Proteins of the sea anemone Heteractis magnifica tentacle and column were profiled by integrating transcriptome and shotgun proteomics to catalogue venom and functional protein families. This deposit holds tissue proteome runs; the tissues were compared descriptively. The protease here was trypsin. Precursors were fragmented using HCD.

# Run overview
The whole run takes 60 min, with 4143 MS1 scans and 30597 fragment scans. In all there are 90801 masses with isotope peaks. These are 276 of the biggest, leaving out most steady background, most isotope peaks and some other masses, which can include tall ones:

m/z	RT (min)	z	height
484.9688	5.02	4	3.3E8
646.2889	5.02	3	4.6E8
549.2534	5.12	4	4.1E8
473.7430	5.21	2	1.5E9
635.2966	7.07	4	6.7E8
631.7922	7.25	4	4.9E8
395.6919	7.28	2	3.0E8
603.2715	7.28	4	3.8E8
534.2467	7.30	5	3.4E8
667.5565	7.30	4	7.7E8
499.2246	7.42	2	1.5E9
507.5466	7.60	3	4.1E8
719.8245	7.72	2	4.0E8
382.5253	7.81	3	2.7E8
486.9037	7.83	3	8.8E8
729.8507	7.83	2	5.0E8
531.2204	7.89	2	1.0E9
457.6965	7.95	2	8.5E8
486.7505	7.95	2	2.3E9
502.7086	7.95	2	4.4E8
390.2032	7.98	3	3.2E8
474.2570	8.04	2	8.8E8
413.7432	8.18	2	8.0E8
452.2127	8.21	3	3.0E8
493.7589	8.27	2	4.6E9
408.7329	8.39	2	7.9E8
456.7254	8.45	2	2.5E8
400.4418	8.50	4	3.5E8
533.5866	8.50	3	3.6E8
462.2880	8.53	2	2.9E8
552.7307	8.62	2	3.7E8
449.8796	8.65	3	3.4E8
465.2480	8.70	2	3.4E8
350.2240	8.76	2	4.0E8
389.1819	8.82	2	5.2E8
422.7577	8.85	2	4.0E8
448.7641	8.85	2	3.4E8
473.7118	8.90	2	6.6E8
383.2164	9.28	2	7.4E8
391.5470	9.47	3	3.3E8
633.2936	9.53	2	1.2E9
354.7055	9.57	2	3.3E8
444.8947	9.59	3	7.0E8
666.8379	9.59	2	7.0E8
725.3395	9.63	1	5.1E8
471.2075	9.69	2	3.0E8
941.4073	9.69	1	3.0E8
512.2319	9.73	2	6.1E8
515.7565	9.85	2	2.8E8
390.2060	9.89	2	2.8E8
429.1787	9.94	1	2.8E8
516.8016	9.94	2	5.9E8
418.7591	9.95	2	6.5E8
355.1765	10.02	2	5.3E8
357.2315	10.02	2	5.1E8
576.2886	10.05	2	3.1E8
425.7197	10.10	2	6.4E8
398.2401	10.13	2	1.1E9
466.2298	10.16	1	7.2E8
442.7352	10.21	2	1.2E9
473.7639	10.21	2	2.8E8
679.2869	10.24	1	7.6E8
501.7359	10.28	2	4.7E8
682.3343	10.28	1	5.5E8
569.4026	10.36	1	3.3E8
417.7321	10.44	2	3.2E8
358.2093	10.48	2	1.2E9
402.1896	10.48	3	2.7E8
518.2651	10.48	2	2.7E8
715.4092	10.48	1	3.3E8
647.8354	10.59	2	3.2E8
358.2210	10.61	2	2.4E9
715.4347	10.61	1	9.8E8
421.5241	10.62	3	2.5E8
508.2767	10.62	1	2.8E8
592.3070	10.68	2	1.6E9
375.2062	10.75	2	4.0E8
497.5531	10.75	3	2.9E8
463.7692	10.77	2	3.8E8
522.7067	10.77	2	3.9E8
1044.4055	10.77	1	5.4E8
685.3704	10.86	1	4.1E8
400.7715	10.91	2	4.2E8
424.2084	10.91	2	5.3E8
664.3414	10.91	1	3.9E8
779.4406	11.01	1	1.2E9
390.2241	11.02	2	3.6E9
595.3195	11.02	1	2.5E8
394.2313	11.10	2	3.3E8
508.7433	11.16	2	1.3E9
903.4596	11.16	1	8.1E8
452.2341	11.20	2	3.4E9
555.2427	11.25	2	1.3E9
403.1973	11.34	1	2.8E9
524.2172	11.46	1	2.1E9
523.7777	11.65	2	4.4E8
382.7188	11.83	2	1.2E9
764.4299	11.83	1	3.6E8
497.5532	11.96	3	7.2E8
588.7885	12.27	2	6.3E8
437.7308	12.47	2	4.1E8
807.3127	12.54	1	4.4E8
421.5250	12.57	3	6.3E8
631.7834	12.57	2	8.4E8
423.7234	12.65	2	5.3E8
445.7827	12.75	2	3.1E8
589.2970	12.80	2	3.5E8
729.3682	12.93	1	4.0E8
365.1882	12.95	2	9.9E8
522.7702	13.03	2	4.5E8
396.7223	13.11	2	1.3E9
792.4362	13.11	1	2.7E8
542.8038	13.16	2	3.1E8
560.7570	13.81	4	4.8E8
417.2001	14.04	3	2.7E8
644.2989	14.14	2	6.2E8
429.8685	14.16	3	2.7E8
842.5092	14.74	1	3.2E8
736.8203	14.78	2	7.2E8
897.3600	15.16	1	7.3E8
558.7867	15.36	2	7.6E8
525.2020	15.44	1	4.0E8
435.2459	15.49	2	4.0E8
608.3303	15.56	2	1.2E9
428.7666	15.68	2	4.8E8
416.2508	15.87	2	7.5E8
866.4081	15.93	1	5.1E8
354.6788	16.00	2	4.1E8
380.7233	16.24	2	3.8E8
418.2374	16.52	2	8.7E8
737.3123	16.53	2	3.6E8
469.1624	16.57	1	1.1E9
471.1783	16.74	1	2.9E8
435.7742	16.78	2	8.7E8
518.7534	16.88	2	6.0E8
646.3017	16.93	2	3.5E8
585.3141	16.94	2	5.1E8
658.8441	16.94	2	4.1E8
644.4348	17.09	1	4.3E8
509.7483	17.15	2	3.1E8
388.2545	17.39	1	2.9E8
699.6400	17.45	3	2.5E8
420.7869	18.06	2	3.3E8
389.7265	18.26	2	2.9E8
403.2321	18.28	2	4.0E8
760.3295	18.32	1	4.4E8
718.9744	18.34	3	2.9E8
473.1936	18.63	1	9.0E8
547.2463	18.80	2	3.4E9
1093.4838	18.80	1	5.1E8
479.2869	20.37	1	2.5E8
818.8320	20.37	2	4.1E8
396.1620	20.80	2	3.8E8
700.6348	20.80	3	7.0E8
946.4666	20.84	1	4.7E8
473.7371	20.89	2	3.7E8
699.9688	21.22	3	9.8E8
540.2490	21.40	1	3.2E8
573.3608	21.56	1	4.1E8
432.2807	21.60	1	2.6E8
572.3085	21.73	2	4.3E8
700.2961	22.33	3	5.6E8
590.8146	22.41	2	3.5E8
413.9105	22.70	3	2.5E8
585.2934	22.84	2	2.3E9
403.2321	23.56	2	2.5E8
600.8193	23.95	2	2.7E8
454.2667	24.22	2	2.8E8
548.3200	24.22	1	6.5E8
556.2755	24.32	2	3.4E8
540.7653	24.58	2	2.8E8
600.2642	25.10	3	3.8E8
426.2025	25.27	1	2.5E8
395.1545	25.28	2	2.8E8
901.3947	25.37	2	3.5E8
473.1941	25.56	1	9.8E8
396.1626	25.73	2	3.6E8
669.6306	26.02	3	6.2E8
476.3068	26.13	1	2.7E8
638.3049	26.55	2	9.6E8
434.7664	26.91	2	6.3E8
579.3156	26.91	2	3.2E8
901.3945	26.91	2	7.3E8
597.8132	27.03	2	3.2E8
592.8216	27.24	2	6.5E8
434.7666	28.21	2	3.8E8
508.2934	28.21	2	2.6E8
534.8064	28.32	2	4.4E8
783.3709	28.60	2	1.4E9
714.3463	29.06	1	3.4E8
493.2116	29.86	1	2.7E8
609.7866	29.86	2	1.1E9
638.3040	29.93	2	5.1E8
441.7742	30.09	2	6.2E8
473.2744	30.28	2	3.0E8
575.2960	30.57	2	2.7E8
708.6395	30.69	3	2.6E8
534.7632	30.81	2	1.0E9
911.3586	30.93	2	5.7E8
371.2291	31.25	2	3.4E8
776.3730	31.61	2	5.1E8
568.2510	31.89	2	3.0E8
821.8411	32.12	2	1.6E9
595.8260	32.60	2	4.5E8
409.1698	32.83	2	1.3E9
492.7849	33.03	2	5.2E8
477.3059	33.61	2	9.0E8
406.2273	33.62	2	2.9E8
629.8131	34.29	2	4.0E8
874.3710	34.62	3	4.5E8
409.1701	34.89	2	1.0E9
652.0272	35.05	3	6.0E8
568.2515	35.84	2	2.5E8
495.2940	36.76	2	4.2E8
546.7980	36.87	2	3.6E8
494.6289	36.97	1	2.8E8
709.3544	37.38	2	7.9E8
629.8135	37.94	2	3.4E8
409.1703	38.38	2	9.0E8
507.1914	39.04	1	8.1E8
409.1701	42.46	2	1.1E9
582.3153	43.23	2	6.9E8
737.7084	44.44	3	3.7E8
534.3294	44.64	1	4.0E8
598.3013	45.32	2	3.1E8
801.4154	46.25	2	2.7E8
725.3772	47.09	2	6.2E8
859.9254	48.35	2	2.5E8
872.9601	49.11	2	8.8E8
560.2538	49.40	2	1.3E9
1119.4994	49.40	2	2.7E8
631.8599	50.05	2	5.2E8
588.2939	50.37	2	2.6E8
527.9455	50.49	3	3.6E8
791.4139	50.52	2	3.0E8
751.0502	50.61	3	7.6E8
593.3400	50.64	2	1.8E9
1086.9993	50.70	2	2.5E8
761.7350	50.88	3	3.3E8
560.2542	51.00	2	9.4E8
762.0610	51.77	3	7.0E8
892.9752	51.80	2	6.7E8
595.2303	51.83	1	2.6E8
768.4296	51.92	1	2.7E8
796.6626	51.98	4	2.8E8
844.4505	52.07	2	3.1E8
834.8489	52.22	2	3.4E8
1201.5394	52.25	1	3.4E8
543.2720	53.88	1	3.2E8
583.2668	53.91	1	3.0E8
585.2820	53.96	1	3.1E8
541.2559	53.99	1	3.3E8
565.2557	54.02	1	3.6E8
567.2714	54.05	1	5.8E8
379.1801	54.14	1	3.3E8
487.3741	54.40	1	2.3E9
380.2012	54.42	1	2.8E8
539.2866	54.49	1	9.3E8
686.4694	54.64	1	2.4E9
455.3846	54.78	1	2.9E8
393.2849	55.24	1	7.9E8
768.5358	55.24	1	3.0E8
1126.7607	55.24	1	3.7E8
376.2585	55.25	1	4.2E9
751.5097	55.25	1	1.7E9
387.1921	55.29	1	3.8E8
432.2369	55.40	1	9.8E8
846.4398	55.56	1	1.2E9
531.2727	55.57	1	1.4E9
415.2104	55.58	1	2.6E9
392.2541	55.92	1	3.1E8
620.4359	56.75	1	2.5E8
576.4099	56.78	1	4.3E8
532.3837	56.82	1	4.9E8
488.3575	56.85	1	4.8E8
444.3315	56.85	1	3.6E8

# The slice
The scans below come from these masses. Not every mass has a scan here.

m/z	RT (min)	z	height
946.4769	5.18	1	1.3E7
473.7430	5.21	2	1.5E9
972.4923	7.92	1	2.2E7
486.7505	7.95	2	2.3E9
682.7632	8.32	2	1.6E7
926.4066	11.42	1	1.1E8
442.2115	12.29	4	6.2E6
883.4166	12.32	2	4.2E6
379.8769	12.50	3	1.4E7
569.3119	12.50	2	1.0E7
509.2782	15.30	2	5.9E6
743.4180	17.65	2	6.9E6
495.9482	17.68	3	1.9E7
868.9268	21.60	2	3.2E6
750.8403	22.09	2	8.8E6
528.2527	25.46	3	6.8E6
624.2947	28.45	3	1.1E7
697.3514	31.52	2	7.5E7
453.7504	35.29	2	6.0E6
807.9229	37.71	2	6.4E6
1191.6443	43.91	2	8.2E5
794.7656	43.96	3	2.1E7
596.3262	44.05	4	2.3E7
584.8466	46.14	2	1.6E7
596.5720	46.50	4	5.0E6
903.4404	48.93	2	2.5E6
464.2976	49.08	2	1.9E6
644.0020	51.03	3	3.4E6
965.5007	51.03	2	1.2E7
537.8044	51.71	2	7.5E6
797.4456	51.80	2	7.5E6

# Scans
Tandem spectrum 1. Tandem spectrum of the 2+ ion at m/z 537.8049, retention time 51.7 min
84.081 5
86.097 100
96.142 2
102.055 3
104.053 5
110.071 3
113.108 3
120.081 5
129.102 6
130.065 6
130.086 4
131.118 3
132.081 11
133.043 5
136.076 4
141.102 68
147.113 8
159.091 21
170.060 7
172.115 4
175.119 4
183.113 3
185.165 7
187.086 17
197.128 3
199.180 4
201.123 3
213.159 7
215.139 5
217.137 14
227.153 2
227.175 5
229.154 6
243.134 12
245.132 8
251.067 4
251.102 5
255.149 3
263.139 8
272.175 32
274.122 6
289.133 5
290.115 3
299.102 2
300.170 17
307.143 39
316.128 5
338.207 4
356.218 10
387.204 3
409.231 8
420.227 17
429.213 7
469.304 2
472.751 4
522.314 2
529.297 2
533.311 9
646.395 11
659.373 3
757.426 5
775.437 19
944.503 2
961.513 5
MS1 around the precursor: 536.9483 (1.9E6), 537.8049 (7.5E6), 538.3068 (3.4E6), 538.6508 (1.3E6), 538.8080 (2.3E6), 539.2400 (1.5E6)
Possible sequences:
1. LWELLLC[+57.0215]K [99%]
Peak assignments: 86.097 -> imm L/I, 307.143 -> y2, 272.175 -> a2, 159.091 -> imm W, 775.437 -> y6, 300.170 -> b2, 420.227 -> y3, 243.134 -> internal-EL, 646.395 -> y5, 356.218 -> internal-ELL, 533.311 -> y4, 147.113 -> y1, 429.213 -> b3, 129.102 -> y1-H2O, 274.122 -> internal-LC[+57.0215], 316.128 -> internal-WE, 227.175 -> internal-LL, 289.133 -> y2-H2O, 961.513 -> y7, 215.139 -> internal-EL-CO, 133.043 -> imm C(cam), 84.081 -> imm K-NH3, 757.426 -> y6-H2O, 130.086 -> y1-NH3, 338.207 -> internal-ELL-H2O, 472.751 -> y7-NH3++, 199.180 -> internal-LL-CO, 102.055 -> imm E, 387.204 -> internal-LLC[+57.0215], 290.115 -> y2-NH3, 469.304 -> internal-ELLL

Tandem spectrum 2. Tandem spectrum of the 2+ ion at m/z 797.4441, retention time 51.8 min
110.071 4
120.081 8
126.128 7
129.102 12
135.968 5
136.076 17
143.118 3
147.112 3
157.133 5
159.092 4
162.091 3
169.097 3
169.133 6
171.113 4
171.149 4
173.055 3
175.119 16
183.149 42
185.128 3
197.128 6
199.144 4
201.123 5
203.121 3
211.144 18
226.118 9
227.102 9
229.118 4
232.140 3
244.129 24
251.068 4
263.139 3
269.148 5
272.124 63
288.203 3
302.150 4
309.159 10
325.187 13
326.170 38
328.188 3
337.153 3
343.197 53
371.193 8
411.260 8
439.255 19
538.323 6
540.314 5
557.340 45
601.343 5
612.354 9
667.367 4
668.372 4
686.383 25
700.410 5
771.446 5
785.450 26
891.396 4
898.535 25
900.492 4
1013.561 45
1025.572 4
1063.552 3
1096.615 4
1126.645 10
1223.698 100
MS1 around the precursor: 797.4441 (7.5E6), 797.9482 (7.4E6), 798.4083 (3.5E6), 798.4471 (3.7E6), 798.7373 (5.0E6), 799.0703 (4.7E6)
Possible sequences:
1. VN[+0.9840]GVPLDLVEPATLR [98%]
Peak assignments: 1223.698 -> y11, 272.124 -> b3, 343.197 -> a4, 557.340 -> y5, 1013.561 -> y9, 183.149 -> internal-PL-CO, 326.170 -> internal-PLD, 785.450 -> y7, 686.383 -> y6, 898.535 -> y8, 244.129 -> a3, 439.255 -> internal-PLDL, 211.144 -> internal-PL, 175.119 -> y1, 1126.645 -> y10, 612.354 -> y11++, 227.102 -> internal-EP, 371.193 -> b4, 197.128 -> internal-VP, 169.133 -> internal-VP-CO, 538.323 -> internal-PLDLV, 540.314 -> y5-NH3, 201.123 -> internal-LD-CO, 668.372 -> y6-H2O, 667.367 -> internal-PLDLVE, 229.118 -> internal-LD, 169.097 -> internal-PA, 173.055 -> internal-N[+0.9840]G, 288.203 -> y2, 328.188 -> internal-DLV

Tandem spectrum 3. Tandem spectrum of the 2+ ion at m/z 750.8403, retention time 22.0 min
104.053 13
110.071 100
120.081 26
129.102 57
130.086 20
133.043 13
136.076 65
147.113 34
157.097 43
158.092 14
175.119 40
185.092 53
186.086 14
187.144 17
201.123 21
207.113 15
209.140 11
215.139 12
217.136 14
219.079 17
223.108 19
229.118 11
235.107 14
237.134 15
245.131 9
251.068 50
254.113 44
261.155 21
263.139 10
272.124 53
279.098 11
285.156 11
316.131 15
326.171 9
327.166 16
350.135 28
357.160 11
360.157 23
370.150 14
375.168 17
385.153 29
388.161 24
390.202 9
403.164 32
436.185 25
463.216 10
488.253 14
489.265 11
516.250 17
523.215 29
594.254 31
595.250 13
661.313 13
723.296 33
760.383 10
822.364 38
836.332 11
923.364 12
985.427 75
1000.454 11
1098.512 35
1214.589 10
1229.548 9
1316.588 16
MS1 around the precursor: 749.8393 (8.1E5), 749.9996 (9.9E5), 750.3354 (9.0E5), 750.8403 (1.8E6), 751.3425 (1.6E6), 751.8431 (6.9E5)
Possible sequences:
1. SPSMIYVEASC[+57.0215]EK [99%]
Peak assignments: 985.427 -> y8, 136.076 -> imm Y, 129.102 -> y1-H2O, 272.124 -> b3, 185.092 -> b2, 254.113 -> b3-H2O, 157.097 -> a2, 822.364 -> y7, 1098.512 -> y9, 147.113 -> y1, 723.296 -> y6, 403.164 -> b4, 594.254 -> y5, 385.153 -> b4-H2O, 523.215 -> y4, 436.185 -> y3, 201.123 -> internal-VE-CO, 130.086 -> y1-NH3, 516.250 -> b5, 375.168 -> a4, 219.079 -> internal-SM, 1316.588 -> y11, 316.131 -> internal-PSM, 488.253 -> a5, 217.136 -> internal-MI-CO, 133.043 -> imm C(cam), 104.053 -> imm M, 229.118 -> internal-VE, 263.139 -> internal-YV, 463.216 -> internal-YVEA, 1229.548 -> y10, 245.131 -> internal-MI

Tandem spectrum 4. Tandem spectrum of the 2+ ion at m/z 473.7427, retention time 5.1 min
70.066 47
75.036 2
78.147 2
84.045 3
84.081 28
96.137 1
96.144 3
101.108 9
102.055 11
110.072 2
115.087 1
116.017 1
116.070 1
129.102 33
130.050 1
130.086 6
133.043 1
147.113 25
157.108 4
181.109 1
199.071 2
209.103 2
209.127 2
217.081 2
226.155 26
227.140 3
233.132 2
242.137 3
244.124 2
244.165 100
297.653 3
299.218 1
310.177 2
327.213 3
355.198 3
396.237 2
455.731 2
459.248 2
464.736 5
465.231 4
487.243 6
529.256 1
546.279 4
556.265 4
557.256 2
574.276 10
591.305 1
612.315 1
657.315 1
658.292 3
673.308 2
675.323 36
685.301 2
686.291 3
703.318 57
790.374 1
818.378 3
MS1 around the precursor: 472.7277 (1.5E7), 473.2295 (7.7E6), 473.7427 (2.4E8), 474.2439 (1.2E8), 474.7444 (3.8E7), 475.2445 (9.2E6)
Possible sequences:
1. RGIC[+57.0215]SEPK [90%]
Peak assignments: 244.165 -> y2, 703.318 -> b6, 70.066 -> imm P, 675.323 -> a6, 129.102 -> y1-H2O, 84.081 -> imm K-NH3, 226.155 -> y2-H2O, 147.113 -> y1, 102.055 -> imm E, 574.276 -> b5, 101.108 -> imm K, 487.243 -> b4, 130.086 -> y1-NH3, 464.736 -> prec-H2O++, 465.231 -> prec-NH3++, 546.279 -> a5, 556.265 -> b5-H2O, 84.045 -> imm E-H2O, 355.198 -> y3-H2O, 686.291 -> b6-NH3, 227.140 -> y2-NH3, 327.213 -> b3, 685.301 -> b6-H2O, 217.081 -> internal-SE, 244.124 -> b4++, 199.071 -> internal-SE-H2O, 459.248 -> a4, 790.374 -> y7, 133.043 -> imm C(cam), 299.218 -> a3

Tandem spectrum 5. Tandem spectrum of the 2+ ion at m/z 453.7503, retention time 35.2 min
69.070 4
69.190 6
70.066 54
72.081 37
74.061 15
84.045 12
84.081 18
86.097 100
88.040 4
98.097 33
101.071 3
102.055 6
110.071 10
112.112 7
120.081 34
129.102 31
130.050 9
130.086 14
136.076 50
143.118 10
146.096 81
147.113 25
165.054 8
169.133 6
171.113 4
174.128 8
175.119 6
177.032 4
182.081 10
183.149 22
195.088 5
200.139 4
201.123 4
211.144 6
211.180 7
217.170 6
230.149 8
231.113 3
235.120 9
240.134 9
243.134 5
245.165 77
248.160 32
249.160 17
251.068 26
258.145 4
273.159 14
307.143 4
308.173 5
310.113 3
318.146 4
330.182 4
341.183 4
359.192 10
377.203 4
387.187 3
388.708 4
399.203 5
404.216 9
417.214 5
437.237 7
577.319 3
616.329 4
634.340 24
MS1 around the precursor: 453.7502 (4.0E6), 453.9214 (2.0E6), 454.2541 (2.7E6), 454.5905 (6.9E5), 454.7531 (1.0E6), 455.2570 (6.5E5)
Possible sequences:
1. [+26.0157]-VFGSLETK [85%]
2. something unlisted [15%]
Peak assignments: 86.097 -> imm L/I, 245.165 -> a2, 72.081 -> imm V, 120.081 -> imm F, 98.097 -> a1, 248.160 -> y2, 129.102 -> y1-H2O, 147.113 -> y1, 634.340 -> y6, 84.081 -> imm K-NH3, 74.061 -> imm T, 130.086 -> y1-NH3, 273.159 -> b2, 84.045 -> imm E-H2O, 359.192 -> y3-H2O, 240.134 -> internal-GSL-H2O, 230.149 -> y2-H2O, 102.055 -> imm E, 417.214 -> b4, 399.203 -> b4-H2O, 243.134 -> internal-LE, 330.182 -> b3, 377.203 -> y3, 201.123 -> internal-SL, 616.329 -> y6-H2O, 258.145 -> internal-GSL, 387.187 -> internal-GSLE, 577.319 -> y5

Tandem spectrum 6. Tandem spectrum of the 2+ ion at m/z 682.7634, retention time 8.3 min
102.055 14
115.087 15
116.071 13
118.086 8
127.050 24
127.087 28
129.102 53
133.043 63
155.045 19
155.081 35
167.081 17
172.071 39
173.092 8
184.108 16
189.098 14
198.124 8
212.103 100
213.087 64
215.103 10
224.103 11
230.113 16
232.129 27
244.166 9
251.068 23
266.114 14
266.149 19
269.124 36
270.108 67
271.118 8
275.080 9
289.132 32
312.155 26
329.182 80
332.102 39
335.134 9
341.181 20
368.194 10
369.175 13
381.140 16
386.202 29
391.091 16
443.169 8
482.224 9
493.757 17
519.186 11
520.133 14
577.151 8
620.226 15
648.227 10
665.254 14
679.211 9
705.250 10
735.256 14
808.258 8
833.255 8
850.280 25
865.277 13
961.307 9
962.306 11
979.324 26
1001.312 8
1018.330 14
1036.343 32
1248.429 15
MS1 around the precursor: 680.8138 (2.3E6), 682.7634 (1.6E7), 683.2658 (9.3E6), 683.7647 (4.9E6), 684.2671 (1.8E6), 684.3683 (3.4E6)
Possible sequences:
1. GNC[+57.0215]KC[+57.0215]DDEGPNV [99%]
Peak assignments: 329.182 -> y3, 133.043 -> imm C(cam), 172.071 -> b2, 332.102 -> b3, 269.124 -> internal-GPN, 1036.343 -> b9, 386.202 -> y4, 232.129 -> y2, 979.324 -> b8, 312.155 -> y3-NH3, 850.280 -> b7, 155.045 -> b2-NH3, 391.091 -> internal-C[+57.0215]DD, 620.226 -> b5, 102.055 -> imm E, 735.256 -> b6, 520.133 -> internal-C[+57.0215]DDE, 1018.330 -> b9-H2O, 369.175 -> y4-NH3, 962.306 -> b8-H2O isotope, 519.186 -> internal-KC[+57.0215]DD, 368.194 -> y4-H2O, 215.103 -> y2-NH3, 961.307 -> b8-H2O, 443.169 -> b4-NH3, 833.255 -> b7-NH3, 118.086 -> y1

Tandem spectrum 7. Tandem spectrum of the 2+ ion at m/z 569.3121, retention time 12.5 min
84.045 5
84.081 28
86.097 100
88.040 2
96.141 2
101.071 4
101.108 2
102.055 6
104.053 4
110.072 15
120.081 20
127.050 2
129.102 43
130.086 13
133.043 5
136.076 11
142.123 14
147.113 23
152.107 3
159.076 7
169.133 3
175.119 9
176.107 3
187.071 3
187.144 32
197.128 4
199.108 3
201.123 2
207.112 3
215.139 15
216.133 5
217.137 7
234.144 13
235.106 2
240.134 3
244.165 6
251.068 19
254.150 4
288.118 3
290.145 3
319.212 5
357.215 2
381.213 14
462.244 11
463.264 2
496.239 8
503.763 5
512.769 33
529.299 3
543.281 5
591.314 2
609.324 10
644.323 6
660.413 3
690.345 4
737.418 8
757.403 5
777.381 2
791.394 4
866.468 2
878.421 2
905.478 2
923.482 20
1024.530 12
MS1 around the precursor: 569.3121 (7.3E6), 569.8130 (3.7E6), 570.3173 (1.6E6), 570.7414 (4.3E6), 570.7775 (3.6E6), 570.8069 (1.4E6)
Possible sequences:
1. ITGEKLDFSK [99%]
Peak assignments: 86.097 -> imm L/I, 129.102 -> y1-H2O, 512.769 -> y9++, 187.144 -> a2, 84.081 -> imm K-NH3, 147.113 -> y1, 923.482 -> y8, 120.081 -> imm F, 215.139 -> b2, 381.213 -> y3, 130.086 -> y1-NH3, 234.144 -> y2, 1024.530 -> y9, 462.244 -> y8++, 609.324 -> y5, 737.418 -> y6, 496.239 -> y4, 159.076 -> internal-TG, 102.055 -> imm E, 244.165 -> a3, 503.763 -> y9-H2O++, 216.133 -> y2-H2O, 757.403 -> b7, 84.045 -> imm E-H2O, 254.150 -> b3-H2O, 197.128 -> b2-H2O, 207.112 -> internal-FS-CO, 187.071 -> internal-GE, 529.299 -> b5, 288.118 -> internal-TGE, 235.106 -> internal-FS, 866.468 -> y7, 905.478 -> y8-H2O, 88.040 -> imm D, 357.215 -> internal-KLD, 101.108 -> imm K, 591.314 -> y5-H2O

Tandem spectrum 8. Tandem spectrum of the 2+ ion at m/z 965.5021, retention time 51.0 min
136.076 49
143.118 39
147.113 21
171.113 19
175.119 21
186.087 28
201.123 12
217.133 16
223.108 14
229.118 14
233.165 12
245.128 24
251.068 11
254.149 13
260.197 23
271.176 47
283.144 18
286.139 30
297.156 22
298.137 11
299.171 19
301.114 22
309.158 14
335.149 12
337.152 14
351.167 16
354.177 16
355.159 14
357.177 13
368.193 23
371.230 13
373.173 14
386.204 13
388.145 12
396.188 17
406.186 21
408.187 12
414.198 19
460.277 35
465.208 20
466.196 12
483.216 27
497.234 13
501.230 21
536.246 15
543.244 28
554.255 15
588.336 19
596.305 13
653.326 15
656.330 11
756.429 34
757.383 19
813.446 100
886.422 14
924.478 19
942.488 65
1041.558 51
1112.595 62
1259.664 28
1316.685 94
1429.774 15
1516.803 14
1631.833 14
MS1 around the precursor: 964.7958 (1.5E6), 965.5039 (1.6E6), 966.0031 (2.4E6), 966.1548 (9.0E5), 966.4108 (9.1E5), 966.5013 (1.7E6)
Possible sequences:
1. GAGIDSLGFAVEGPAQAEIK [99%]
Peak assignments: 813.446 -> y8, 1316.685 -> y13, 942.488 -> y9, 1112.595 -> y11, 1041.558 -> y10, 271.176 -> a4, 143.118 -> internal-GI-CO, 460.277 -> y4, 756.429 -> y7, 286.139 -> internal-GID, 1259.664 -> y12, 186.087 -> b3, 483.216 -> b6-H2O, 368.193 -> internal-PAQA, 260.197 -> y2, 297.156 -> internal-PAQ, 501.230 -> b6, 147.113 -> y1, 924.478 -> y9-H2O, 171.113 -> internal-GI, 588.336 -> y5, 414.198 -> b5, 299.171 -> b4, 396.188 -> b5-H2O, 354.177 -> internal-GPAQ, 653.326 -> b8-H2O, 1429.774 -> y14, 373.173 -> internal-GIDS, 1631.833 -> y16, 229.118 -> internal-ID, 1516.803 -> y15, 355.159 -> internal-EGPA, 371.230 -> y3-H2O, 497.234 -> internal-PAQAE, 386.204 -> a5, 596.305 -> b7-H2O, 357.177 -> internal-AGID, 201.123 -> internal-SL

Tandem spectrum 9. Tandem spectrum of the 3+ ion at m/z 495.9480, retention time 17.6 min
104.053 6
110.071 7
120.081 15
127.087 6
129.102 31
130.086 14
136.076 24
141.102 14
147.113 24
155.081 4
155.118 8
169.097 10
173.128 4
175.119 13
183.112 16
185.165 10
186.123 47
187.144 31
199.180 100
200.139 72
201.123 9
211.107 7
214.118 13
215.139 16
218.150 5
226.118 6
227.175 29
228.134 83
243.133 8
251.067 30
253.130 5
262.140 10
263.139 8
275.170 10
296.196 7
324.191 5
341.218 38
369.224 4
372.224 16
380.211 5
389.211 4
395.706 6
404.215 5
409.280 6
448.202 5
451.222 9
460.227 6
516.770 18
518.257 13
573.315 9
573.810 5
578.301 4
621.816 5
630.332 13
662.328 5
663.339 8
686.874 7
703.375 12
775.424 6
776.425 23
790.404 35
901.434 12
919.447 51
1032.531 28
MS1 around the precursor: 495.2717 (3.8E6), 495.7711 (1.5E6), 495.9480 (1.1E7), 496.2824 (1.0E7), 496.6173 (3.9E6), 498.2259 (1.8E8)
Possible sequences:
1. ILNLIESGKNEGAK [99%]
Peak assignments: 199.180 -> a2, 228.134 -> internal-LN, 200.139 -> y2-H2O, 919.447 -> y9, 186.123 -> internal-GK, 341.218 -> b3, 790.404 -> y8, 129.102 -> y1-H2O, 227.175 -> b2, 1032.531 -> y10, 147.113 -> y1, 516.770 -> y10++, 215.139 -> internal-IE-CO, 130.086 -> y1-NH3, 630.332 -> y12++, 518.257 -> y5, 901.434 -> y9-H2O, 703.375 -> y7, 275.170 -> y3, 451.222 -> y9-H2O++, 573.315 -> y11++, 201.123 -> y2-NH3, 243.133 -> internal-IE, 686.874 -> y13++, 460.227 -> y9++, 395.706 -> y8++, 324.191 -> b3-NH3, 218.150 -> y2, 621.816 -> y12-NH3++, 404.215 -> y4

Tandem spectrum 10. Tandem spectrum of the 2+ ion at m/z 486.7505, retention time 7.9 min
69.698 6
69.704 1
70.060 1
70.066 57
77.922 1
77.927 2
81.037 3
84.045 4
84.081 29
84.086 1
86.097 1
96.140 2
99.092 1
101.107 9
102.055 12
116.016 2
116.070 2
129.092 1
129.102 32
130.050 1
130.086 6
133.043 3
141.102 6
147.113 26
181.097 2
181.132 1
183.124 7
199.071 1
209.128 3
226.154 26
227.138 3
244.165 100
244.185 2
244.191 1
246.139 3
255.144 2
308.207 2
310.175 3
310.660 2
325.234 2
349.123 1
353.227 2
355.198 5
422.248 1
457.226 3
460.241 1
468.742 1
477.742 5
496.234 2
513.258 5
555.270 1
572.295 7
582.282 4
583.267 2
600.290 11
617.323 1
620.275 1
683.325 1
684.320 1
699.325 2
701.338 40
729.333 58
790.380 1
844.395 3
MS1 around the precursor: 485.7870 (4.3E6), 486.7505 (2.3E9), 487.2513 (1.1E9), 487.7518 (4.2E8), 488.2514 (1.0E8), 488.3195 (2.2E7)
Relative to scan 4, this peptide measures about 26.02 Da heavier. Shared peaks include that scan's y1, y2 and y7. Shifted by that mass: scan 4's b3 to 353.227, b4 to 513.258, b5 to 600.290, b6 to 729.333.
Possible sequences:
1. [+26.0157]-RGIC[+57.0215]SEPK [85%]
2. something unlisted [15%]
Peak assignments: 244.165 -> y2, 729.333 -> b6, 70.066 -> imm P, 701.338 -> a6, 129.102 -> y1-H2O, 84.081 -> imm K-NH3, 147.113 -> y1, 226.154 -> y2-H2O, 102.055 -> imm E, 600.290 -> b5, 101.107 -> imm K, 183.124 -> b1, 572.295 -> a5, 130.086 -> y1-NH3, 513.258 -> b4, 477.742 -> prec-H2O++, 355.198 -> y3-H2O, 84.045 -> imm E-H2O, 582.282 -> b5-H2O, 133.043 -> imm C(cam), 227.138 -> y2-NH3, 353.227 -> b3, 583.267 -> b5-NH3, 496.234 -> b4-NH3, 325.234 -> a3, 460.241 -> y4, 86.097 -> imm L/I, 620.275 -> y5, 790.380 -> y7

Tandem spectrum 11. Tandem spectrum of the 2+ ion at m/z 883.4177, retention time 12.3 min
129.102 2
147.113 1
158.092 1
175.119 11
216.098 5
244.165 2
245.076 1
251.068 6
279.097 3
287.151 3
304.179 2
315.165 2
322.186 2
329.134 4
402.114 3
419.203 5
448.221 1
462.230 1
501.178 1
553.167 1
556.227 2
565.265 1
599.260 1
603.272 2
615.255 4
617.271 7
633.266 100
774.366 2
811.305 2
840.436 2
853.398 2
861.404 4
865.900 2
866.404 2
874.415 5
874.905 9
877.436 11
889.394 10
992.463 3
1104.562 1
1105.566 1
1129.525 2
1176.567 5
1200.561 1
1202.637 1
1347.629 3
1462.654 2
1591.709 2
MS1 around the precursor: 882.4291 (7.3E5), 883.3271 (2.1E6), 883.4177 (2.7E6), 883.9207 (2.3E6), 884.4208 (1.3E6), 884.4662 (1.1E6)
Possible sequences:
1. FRDFAHDTTNVGTER [99%]
Peak assignments: 175.119 -> y1, 877.436 -> y8, 889.394 -> b7, 874.905 -> prec-NH3++, 419.203 -> b3, 874.415 -> prec-H2O++, 861.404 -> a7, 287.151 -> b2-NH3, 992.463 -> y9, 1347.629 -> y12, 1129.525 -> y10, 304.179 -> b2, 1591.709 -> b14, 774.366 -> b6, 315.165 -> internal-TNV, 603.272 -> b10++, 565.265 -> y10++, 462.230 -> y4, 158.092 -> y1-NH3, 1200.561 -> y11

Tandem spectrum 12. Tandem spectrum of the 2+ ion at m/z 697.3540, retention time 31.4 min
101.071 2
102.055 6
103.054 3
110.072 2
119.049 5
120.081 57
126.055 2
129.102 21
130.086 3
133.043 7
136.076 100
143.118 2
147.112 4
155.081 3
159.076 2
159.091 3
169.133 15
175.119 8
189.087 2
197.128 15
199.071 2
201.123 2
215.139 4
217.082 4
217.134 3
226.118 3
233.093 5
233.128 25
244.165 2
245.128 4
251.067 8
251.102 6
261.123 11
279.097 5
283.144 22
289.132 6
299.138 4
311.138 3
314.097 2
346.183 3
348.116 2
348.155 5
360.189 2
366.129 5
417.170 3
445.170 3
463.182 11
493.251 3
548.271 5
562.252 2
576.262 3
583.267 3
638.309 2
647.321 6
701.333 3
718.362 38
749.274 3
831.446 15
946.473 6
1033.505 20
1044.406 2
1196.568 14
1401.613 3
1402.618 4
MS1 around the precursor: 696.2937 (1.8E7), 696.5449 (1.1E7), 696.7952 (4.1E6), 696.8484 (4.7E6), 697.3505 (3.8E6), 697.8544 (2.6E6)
Possible sequences:
1. VPYSDLPQFGNR as its M+1 isotope [99%]
Peak assignments: 136.076 -> imm Y, 120.081 -> imm F, 718.362 -> y6, 233.128 -> internal-PY-CO, 1033.505 -> y9, 831.446 -> y7, 169.133 -> a2, 197.128 -> b2, 1196.568 -> y10, 261.123 -> internal-PY, 463.182 -> internal-PYSD, 175.119 -> y1, 946.473 -> y8, 251.102 -> internal-YS, 233.093 -> internal-YS-H2O, 366.129 -> internal-YSD, 348.155 -> internal-PYS, 493.251 -> y4, 576.262 -> internal-PYSDL, 226.118 -> internal-PQ, 701.333 -> y6-NH3, 346.183 -> y3, 101.071 -> imm Q, 562.252 -> b5, 348.116 -> internal-YSD-H2O, 360.189 -> b3, 638.309 -> y11-H2O++

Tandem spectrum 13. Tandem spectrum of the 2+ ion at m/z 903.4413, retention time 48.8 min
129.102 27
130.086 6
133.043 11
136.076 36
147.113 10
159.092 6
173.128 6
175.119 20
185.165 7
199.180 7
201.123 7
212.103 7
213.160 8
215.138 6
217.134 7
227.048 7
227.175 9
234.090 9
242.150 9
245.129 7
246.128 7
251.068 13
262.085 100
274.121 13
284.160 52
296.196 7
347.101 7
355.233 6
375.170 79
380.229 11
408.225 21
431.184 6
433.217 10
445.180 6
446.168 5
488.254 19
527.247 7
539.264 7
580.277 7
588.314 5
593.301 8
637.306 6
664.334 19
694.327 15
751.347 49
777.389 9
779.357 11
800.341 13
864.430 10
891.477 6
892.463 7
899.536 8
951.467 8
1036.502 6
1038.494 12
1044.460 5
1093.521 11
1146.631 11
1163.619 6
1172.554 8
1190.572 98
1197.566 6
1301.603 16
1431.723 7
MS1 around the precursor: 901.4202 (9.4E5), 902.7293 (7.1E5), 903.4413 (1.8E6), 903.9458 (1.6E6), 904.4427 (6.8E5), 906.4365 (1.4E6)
Possible sequences:
1. TC[+57.0215]ILQPGGSIDASDMLK [99%]
Peak assignments: 262.085 -> b2, 1190.572 -> y12, 375.170 -> b3, 129.102 -> y1-H2O, 664.334 -> y6, 488.254 -> b4, 1301.603 -> y13-NH3, 274.121 -> internal-C[+57.0215]I, 133.043 -> imm C(cam), 779.357 -> y7, 1093.521 -> y11, 147.113 -> y1, 227.175 -> internal-IL, 234.090 -> a2, 242.150 -> internal-LQ, 593.301 -> y5, 1172.554 -> y12-H2O, 199.180 -> internal-IL-CO, 527.247 -> internal-PGGSID, 1431.723 -> y14, 212.103 -> internal-PGG, 201.123 -> internal-SI, 246.128 -> internal-C[+57.0215]I-CO, 173.128 -> internal-SI-CO, 130.086 -> y1-NH3, 1036.502 -> y10, 355.233 -> internal-ILQ

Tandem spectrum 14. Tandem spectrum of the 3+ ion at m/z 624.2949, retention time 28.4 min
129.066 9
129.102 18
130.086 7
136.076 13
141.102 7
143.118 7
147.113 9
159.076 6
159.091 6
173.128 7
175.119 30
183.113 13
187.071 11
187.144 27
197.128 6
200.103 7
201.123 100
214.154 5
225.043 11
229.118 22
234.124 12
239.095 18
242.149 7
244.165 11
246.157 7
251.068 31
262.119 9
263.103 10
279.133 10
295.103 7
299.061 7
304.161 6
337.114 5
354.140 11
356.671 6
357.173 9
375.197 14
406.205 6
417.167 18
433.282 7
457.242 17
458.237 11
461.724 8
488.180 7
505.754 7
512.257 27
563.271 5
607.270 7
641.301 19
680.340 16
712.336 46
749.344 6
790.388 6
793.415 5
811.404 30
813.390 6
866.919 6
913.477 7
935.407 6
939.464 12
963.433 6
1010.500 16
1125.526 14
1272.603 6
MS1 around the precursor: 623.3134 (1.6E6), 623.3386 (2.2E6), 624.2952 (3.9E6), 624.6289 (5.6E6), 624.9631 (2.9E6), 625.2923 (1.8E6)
Possible sequences:
1. DLQQNFDAQVAEHAER [99%]
Peak assignments: 201.123 -> a2, 712.336 -> y6, 811.404 -> y7, 175.119 -> y1, 512.257 -> y4, 229.118 -> b2, 641.301 -> y5, 1010.500 -> y9, 1125.526 -> y10, 375.197 -> y3, 939.464 -> y8, 234.124 -> internal-NF-CO, 187.071 -> internal-DA, 263.103 -> internal-FD, 357.173 -> b3, 262.119 -> internal-NF, 461.724 -> y8-NH3++, 242.149 -> internal-LQ, 200.103 -> internal-AQ, 505.754 -> y9++, 304.161 -> y2, 1272.603 -> y11, 749.344 -> y13-NH3++, 406.205 -> y7++, 159.076 -> internal-DA-CO, 356.671 -> y6++, 214.154 -> internal-LQ-CO, 563.271 -> y10++

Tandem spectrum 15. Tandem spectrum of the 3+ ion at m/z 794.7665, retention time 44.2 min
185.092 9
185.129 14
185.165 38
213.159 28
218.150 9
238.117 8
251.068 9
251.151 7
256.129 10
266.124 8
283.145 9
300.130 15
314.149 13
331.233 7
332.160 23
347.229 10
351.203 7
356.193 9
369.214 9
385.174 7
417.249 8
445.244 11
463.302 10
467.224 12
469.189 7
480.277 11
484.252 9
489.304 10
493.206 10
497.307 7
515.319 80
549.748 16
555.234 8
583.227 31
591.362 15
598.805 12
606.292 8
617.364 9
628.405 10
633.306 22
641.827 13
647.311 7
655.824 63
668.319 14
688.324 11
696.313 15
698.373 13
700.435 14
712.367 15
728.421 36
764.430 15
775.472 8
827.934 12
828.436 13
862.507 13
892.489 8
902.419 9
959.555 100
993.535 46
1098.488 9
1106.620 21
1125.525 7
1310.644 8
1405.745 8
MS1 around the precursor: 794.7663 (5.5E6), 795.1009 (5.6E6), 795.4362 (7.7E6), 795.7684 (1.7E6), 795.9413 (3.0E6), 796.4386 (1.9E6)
Possible sequences:
1. VILHQHPPC[+57.0215]NNIPSFLPASLK [99%]
Peak assignments: 959.555 -> y9, 515.319 -> y5, 655.824 -> b11++, 185.165 -> a2, 728.421 -> b6, 583.227 -> internal-PPC[+57.0215]NN, 213.159 -> b2, 332.160 -> internal-PSF, 591.362 -> b5, 696.313 -> internal-PPC[+57.0215]NNI, 712.367 -> b12++, 828.436 -> y15++ isotope, 314.149 -> internal-PSF-H2O, 862.507 -> y8, 598.805 -> b10++, 827.934 -> y15++, 445.244 -> internal-IPSF, 480.277 -> y9++, 347.229 -> y3, 463.302 -> b4, 628.405 -> y6, 256.129 -> internal-PAS, 185.092 -> internal-PS, 369.214 -> internal-LPAS, 1310.644 -> b11, 266.124 -> internal-HQ, 238.117 -> internal-PAS-H2O, 775.472 -> y7, 647.311 -> b11-NH3++, 251.151 -> internal-LH, 497.307 -> y5-H2O, 469.189 -> internal-PPC[+57.0215]N

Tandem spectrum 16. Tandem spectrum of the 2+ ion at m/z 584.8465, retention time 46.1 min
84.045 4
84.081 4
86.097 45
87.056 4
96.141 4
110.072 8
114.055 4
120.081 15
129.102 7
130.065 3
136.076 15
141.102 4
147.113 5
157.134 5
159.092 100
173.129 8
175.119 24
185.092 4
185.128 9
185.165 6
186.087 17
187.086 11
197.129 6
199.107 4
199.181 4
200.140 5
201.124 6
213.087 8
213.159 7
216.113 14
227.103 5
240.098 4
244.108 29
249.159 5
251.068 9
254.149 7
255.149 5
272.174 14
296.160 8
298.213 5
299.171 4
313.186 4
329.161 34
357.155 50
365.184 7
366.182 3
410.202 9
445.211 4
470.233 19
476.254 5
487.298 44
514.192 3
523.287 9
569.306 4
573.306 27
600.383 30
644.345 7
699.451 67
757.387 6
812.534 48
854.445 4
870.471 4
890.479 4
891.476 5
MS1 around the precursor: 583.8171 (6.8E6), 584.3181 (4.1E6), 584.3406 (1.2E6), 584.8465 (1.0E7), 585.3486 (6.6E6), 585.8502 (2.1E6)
Possible sequences:
1. [+42.0106]-AGWIVIPSKR [99%]
Peak assignments: 159.092 -> imm W, 699.451 -> y6, 357.155 -> b3, 812.534 -> y7, 86.097 -> imm L/I, 487.298 -> y4, 329.161 -> a3, 600.383 -> y5, 244.108 -> internal-GW, 175.119 -> y1, 216.113 -> internal-GW-CO, 213.159 -> internal-IV, 185.165 -> internal-IV-CO, 185.092 -> internal-PS, 84.081 -> imm K-NH3, 313.186 -> internal-PSK, 114.055 -> b1, 569.306 -> b5

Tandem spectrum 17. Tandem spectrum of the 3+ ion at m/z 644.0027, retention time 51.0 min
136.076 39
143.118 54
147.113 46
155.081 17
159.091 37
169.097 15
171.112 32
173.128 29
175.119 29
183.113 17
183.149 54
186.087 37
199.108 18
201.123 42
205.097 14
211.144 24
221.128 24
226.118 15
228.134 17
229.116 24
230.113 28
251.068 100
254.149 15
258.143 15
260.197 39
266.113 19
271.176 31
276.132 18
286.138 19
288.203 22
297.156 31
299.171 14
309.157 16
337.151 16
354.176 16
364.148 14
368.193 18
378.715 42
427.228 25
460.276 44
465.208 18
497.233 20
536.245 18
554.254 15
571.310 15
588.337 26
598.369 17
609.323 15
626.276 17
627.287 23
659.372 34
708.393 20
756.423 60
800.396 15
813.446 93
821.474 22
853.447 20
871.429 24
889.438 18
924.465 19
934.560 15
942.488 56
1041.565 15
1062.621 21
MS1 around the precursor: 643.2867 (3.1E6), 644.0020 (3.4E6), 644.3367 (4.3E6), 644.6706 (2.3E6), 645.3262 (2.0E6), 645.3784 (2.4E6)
The same neutral mass as scan 8, at another charge and at about the same time. The peaks in common include scan 8's y1, y2, y4, y5, y7, y8, y9 and y10.
Possible sequences:
1. GAGIDSLGFAVEGPAQAEIK [99%]
Peak assignments: 813.446 -> y8, 756.423 -> y7, 942.488 -> y9, 147.113 -> y1, 460.276 -> y4, 378.715 -> y7++, 260.197 -> y2, 186.087 -> b3, 659.372 -> y6, 297.156 -> internal-PAQ, 271.176 -> a4, 588.337 -> y5, 871.429 -> b10-H2O, 497.233 -> internal-PAQAE, 286.138 -> internal-GID, 276.132 -> internal-GFA, 889.438 -> b10, 368.193 -> internal-PAQA, 354.176 -> internal-GPAQ, 800.396 -> b9-H2O, 226.118 -> internal-GPA, 258.143 -> internal-SLG, 1041.565 -> y10, 571.310 -> y5-NH3, 299.171 -> b4

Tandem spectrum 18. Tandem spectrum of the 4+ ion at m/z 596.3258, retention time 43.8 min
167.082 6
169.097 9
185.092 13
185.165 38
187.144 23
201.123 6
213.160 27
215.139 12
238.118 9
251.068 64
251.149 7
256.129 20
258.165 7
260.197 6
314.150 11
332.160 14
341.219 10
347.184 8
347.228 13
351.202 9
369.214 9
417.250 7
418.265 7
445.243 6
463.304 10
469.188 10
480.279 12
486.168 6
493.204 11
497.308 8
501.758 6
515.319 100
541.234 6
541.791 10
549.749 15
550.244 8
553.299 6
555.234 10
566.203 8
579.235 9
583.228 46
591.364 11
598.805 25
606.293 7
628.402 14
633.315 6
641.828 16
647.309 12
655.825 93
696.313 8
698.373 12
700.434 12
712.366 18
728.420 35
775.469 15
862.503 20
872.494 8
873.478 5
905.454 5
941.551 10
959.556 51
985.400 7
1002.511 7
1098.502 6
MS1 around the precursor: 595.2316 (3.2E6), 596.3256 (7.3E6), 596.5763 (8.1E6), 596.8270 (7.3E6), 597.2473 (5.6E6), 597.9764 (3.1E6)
Same neutral mass as scan 15, at another charge and at about the same time. Shared peaks include that scan's b12++, y3, y5, y6, y7, y8, y9 and y9++.
Possible sequences:
1. VILHQHPPC[+57.0215]NNIPSFLPASLK [99%]
Peak assignments: 515.319 -> y5, 655.825 -> b11++, 959.556 -> y9, 583.228 -> internal-PPC[+57.0215]NN, 185.165 -> a2, 728.420 -> b6, 213.160 -> b2, 598.805 -> b10++, 256.129 -> internal-PAS, 862.503 -> y8, 712.366 -> b12++, 775.469 -> y7, 628.402 -> y6, 332.160 -> internal-PSF, 347.228 -> y3, 185.092 -> internal-PS, 647.309 -> b11-NH3++, 480.279 -> y9++, 314.150 -> internal-PSF-H2O, 591.364 -> b5, 941.551 -> y9-H2O, 463.304 -> b4, 469.188 -> internal-PPC[+57.0215]N, 169.097 -> internal-PA, 238.118 -> internal-PAS-H2O, 369.214 -> internal-LPAS, 497.308 -> y5-H2O, 696.313 -> internal-PPC[+57.0215]NNI, 418.265 -> y4, 258.165 -> y5++, 251.149 -> internal-LH, 201.123 -> y4-NH3++, 445.243 -> internal-IPSF, 167.082 -> internal-PS-H2O, 260.197 -> y2

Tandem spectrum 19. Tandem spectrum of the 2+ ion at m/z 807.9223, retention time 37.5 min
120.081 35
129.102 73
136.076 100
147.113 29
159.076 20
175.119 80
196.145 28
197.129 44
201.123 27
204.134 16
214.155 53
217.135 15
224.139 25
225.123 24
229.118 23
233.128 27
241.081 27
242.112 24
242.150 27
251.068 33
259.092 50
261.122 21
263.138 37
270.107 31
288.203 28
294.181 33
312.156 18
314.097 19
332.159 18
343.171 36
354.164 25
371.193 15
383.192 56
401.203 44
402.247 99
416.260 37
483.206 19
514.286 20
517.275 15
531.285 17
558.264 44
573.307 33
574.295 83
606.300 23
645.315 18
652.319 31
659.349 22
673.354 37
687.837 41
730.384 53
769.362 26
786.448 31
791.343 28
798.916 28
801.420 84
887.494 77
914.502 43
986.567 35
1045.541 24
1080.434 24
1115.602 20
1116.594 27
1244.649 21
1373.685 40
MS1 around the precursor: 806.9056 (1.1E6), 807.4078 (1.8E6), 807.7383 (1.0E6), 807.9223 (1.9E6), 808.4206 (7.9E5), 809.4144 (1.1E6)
Possible sequences:
1. QLEEEVTLVGN[+0.9840]NLR [95%]
Peak assignments: 402.247 -> y3, 574.295 -> y5, 175.119 -> y1, 887.494 -> y8, 214.155 -> a2, 1373.685 -> y12, 986.567 -> y9, 786.448 -> y7, 288.203 -> y2, 798.916 -> prec-H2O++, 242.150 -> b2, 224.139 -> b2-H2O, 354.164 -> b3-NH3, 225.123 -> b2-NH3, 1244.649 -> y11, 1115.602 -> y10, 483.206 -> b4-NH3, 371.193 -> b3, 517.275 -> y4

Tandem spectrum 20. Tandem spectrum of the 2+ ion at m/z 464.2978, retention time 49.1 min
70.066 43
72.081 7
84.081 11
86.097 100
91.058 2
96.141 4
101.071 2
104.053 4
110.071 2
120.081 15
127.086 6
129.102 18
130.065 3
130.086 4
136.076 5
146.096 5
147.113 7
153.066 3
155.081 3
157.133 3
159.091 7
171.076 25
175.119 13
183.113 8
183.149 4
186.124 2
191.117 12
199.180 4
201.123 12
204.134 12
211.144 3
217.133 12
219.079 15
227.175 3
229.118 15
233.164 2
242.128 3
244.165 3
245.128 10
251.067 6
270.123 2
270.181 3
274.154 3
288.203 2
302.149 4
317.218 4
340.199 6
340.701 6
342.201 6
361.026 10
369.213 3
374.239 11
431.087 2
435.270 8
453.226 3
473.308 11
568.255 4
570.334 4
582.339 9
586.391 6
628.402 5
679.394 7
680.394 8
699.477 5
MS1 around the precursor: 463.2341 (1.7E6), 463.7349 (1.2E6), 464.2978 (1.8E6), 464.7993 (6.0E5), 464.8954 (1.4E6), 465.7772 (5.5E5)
Possible sequences:
1. LDLLVGLGK [99%]
Peak assignments: 86.097 -> imm L/I, 129.102 -> y1-H2O, 229.118 -> b2, 201.123 -> a2, 204.134 -> y2, 374.239 -> y4, 473.308 -> y5, 84.081 -> imm K-NH3, 147.113 -> y1, 72.081 -> imm V, 342.201 -> b3, 586.391 -> y6, 699.477 -> y7, 317.218 -> y3, 130.086 -> y1-NH3, 270.181 -> internal-LVG, 186.124 -> y2-H2O

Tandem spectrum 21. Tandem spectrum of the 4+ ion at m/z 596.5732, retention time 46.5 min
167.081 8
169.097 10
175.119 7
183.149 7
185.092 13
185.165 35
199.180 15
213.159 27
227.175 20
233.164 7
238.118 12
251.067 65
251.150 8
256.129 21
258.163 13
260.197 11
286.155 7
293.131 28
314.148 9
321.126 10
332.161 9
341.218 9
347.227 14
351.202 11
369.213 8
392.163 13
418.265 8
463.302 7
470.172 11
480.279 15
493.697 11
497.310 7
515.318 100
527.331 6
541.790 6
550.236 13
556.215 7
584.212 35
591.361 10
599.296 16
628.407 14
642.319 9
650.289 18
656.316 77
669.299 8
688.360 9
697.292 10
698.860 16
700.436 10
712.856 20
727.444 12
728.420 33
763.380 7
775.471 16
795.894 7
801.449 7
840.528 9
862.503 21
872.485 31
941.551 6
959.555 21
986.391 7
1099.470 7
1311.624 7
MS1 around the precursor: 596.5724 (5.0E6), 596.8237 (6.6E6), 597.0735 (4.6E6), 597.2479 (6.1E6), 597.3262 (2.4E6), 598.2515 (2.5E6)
Against scan 15, the neutral mass is about 0.99 Da heavier. The peaks in common include scan 15's b6, y3, y5, y6, y7, y8, y9 and y9++. Moved by the same mass, divided by the ion's charge: that scan's b10++ to 599.296, b11 to 1311.624, b11++ to 656.316, b12++ to 712.856.
Possible sequences:
1. VILHQHPPC[+57.0215]N[+0.9840]NIPSFLPASLK [80%]
2. VILHQHPPC[+57.0215]NN[+0.9840]IPSFLPASLK [15%]
Positional isomers that this scan does not fully resolve.
Peak assignments, assuming the first: 515.318 -> y5, 656.316 -> b11++, 185.165 -> a2, 584.212 -> internal-PPC[+57.0215]N[+0.9840]N, 728.420 -> b6, 213.159 -> b2, 862.503 -> y8, 959.555 -> y9, 256.129 -> internal-PAS, 712.856 -> b12++, 227.175 -> internal-IL, 775.471 -> y7, 599.296 -> b10++, 480.279 -> y9++, 199.180 -> internal-IL-CO, 347.227 -> y3, 628.407 -> y6, 185.092 -> internal-PS, 258.163 -> y5++, 238.118 -> internal-PAS-H2O, 470.172 -> internal-PPC[+57.0215]N[+0.9840], 260.197 -> y2, 697.292 -> internal-PPC[+57.0215]N[+0.9840]NI, 169.097 -> internal-PA, 591.361 -> b5, 314.148 -> internal-PSF-H2O, 332.161 -> internal-PSF, 418.265 -> y4, 369.213 -> internal-LPAS, 251.150 -> internal-LH, 167.081 -> internal-PS-H2O, 1311.624 -> b11, 463.302 -> b4, 795.894 -> b14-H2O++, 497.310 -> y5-H2O, 941.551 -> y9-H2O

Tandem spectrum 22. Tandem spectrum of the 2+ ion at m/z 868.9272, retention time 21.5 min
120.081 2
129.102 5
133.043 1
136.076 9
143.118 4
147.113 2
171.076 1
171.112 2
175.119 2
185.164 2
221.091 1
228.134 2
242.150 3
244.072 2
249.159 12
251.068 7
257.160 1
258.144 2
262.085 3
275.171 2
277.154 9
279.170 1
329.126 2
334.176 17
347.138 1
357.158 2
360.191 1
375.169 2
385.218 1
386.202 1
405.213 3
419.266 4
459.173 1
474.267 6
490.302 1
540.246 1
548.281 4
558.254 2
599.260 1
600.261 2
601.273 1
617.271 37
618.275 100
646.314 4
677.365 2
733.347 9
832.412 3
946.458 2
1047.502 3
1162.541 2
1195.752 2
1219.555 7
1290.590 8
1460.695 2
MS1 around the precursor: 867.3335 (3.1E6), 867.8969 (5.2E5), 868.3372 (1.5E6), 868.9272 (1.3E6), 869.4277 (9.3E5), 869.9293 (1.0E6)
Possible sequences:
1. LYGIAGDTNVSGDAQQK [99%]
Peak assignments: 334.176 -> b3, 249.159 -> a2, 733.347 -> y7, 277.154 -> b2, 136.076 -> imm Y, 1290.590 -> y13, 1219.555 -> y12, 474.267 -> y4, 129.102 -> y1-H2O, 646.314 -> y6, 1047.502 -> y10, 242.150 -> internal-GIA, 405.213 -> internal-YGIA, 832.412 -> y8, 258.144 -> y2-NH3, 1460.695 -> y15, 946.458 -> y9, 275.171 -> y2, 147.113 -> y1, 1162.541 -> y11, 257.160 -> y2-H2O, 386.202 -> y3-NH3, 385.218 -> y3-H2O, 601.273 -> y12-H2O++

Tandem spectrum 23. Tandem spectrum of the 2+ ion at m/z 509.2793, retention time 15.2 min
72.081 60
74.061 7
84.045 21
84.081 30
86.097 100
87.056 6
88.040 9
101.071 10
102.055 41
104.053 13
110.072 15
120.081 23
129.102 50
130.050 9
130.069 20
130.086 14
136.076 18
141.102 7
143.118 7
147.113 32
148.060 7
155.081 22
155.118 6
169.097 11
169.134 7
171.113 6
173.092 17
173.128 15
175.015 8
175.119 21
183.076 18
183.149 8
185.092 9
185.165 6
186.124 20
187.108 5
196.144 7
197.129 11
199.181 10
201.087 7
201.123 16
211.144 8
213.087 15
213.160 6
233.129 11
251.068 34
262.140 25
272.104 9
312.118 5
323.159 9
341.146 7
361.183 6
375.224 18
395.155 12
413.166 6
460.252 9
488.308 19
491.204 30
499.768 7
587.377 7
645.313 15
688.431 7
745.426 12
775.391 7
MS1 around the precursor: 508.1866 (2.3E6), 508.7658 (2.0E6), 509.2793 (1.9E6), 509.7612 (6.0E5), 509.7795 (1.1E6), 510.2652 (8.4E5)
Possible sequences:
1. EAETVLLDK [99%]
Peak assignments: 86.097 -> imm L/I, 72.081 -> imm V, 129.102 -> y1-H2O, 102.055 -> a1, 147.113 -> y1, 84.081 -> imm K-NH3, 262.140 -> y2, 84.045 -> imm E-H2O, 488.308 -> y4, 183.076 -> b2-H2O, 375.224 -> y3, 173.092 -> a2, 130.086 -> y1-NH3, 88.040 -> imm D, 74.061 -> imm T, 688.431 -> y6, 587.377 -> y5, 201.087 -> b2, 413.166 -> b4-H2O, 312.118 -> b3-H2O

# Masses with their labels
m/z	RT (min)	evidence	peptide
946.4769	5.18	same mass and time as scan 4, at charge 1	RGIC[+57.0215]SEPK
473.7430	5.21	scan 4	RGIC[+57.0215]SEPK
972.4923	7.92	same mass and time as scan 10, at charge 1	[+26.0157]-RGIC[+57.0215]SEPK
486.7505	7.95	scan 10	[+26.0157]-RGIC[+57.0215]SEPK
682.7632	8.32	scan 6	GNC[+57.0215]KC[+57.0215]DDEGPNV
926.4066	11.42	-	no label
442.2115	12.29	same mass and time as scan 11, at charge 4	FRDFAHDTTNVGTER
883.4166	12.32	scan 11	FRDFAHDTTNVGTER
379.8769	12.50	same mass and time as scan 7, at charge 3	ITGEKLDFSK
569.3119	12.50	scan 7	ITGEKLDFSK
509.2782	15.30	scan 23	EAETVLLDK
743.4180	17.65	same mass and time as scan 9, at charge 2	ILNLIESGKNEGAK
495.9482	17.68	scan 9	ILNLIESGKNEGAK
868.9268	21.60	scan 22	LYGIAGDTNVSGDAQQK
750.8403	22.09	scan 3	SPSMIYVEASC[+57.0215]EK
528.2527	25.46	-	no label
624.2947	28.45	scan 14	DLQQNFDAQVAEHAER
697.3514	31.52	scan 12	VPYSDLPQFGNR as its M+1 isotope
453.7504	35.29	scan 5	[+26.0157]-VFGSLETK
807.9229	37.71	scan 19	QLEEEVTLVGN[+0.9840]NLR
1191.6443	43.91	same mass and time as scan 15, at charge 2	VILHQHPPC[+57.0215]NNIPSFLPASLK
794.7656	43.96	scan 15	VILHQHPPC[+57.0215]NNIPSFLPASLK
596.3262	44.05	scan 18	VILHQHPPC[+57.0215]NNIPSFLPASLK
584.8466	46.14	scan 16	[+42.0106]-AGWIVIPSKR
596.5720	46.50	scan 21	VILHQHPPC[+57.0215]N[+0.9840]NIPSFLPASLK (site uncertain)
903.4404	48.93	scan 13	TC[+57.0215]ILQPGGSIDASDMLK
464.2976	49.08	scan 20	LDLLVGLGK
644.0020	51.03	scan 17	GAGIDSLGFAVEGPAQAEIK
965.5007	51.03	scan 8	GAGIDSLGFAVEGPAQAEIK
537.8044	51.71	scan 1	LWELLLC[+57.0215]K
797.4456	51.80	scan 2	VN[+0.9840]GVPLDLVEPATLR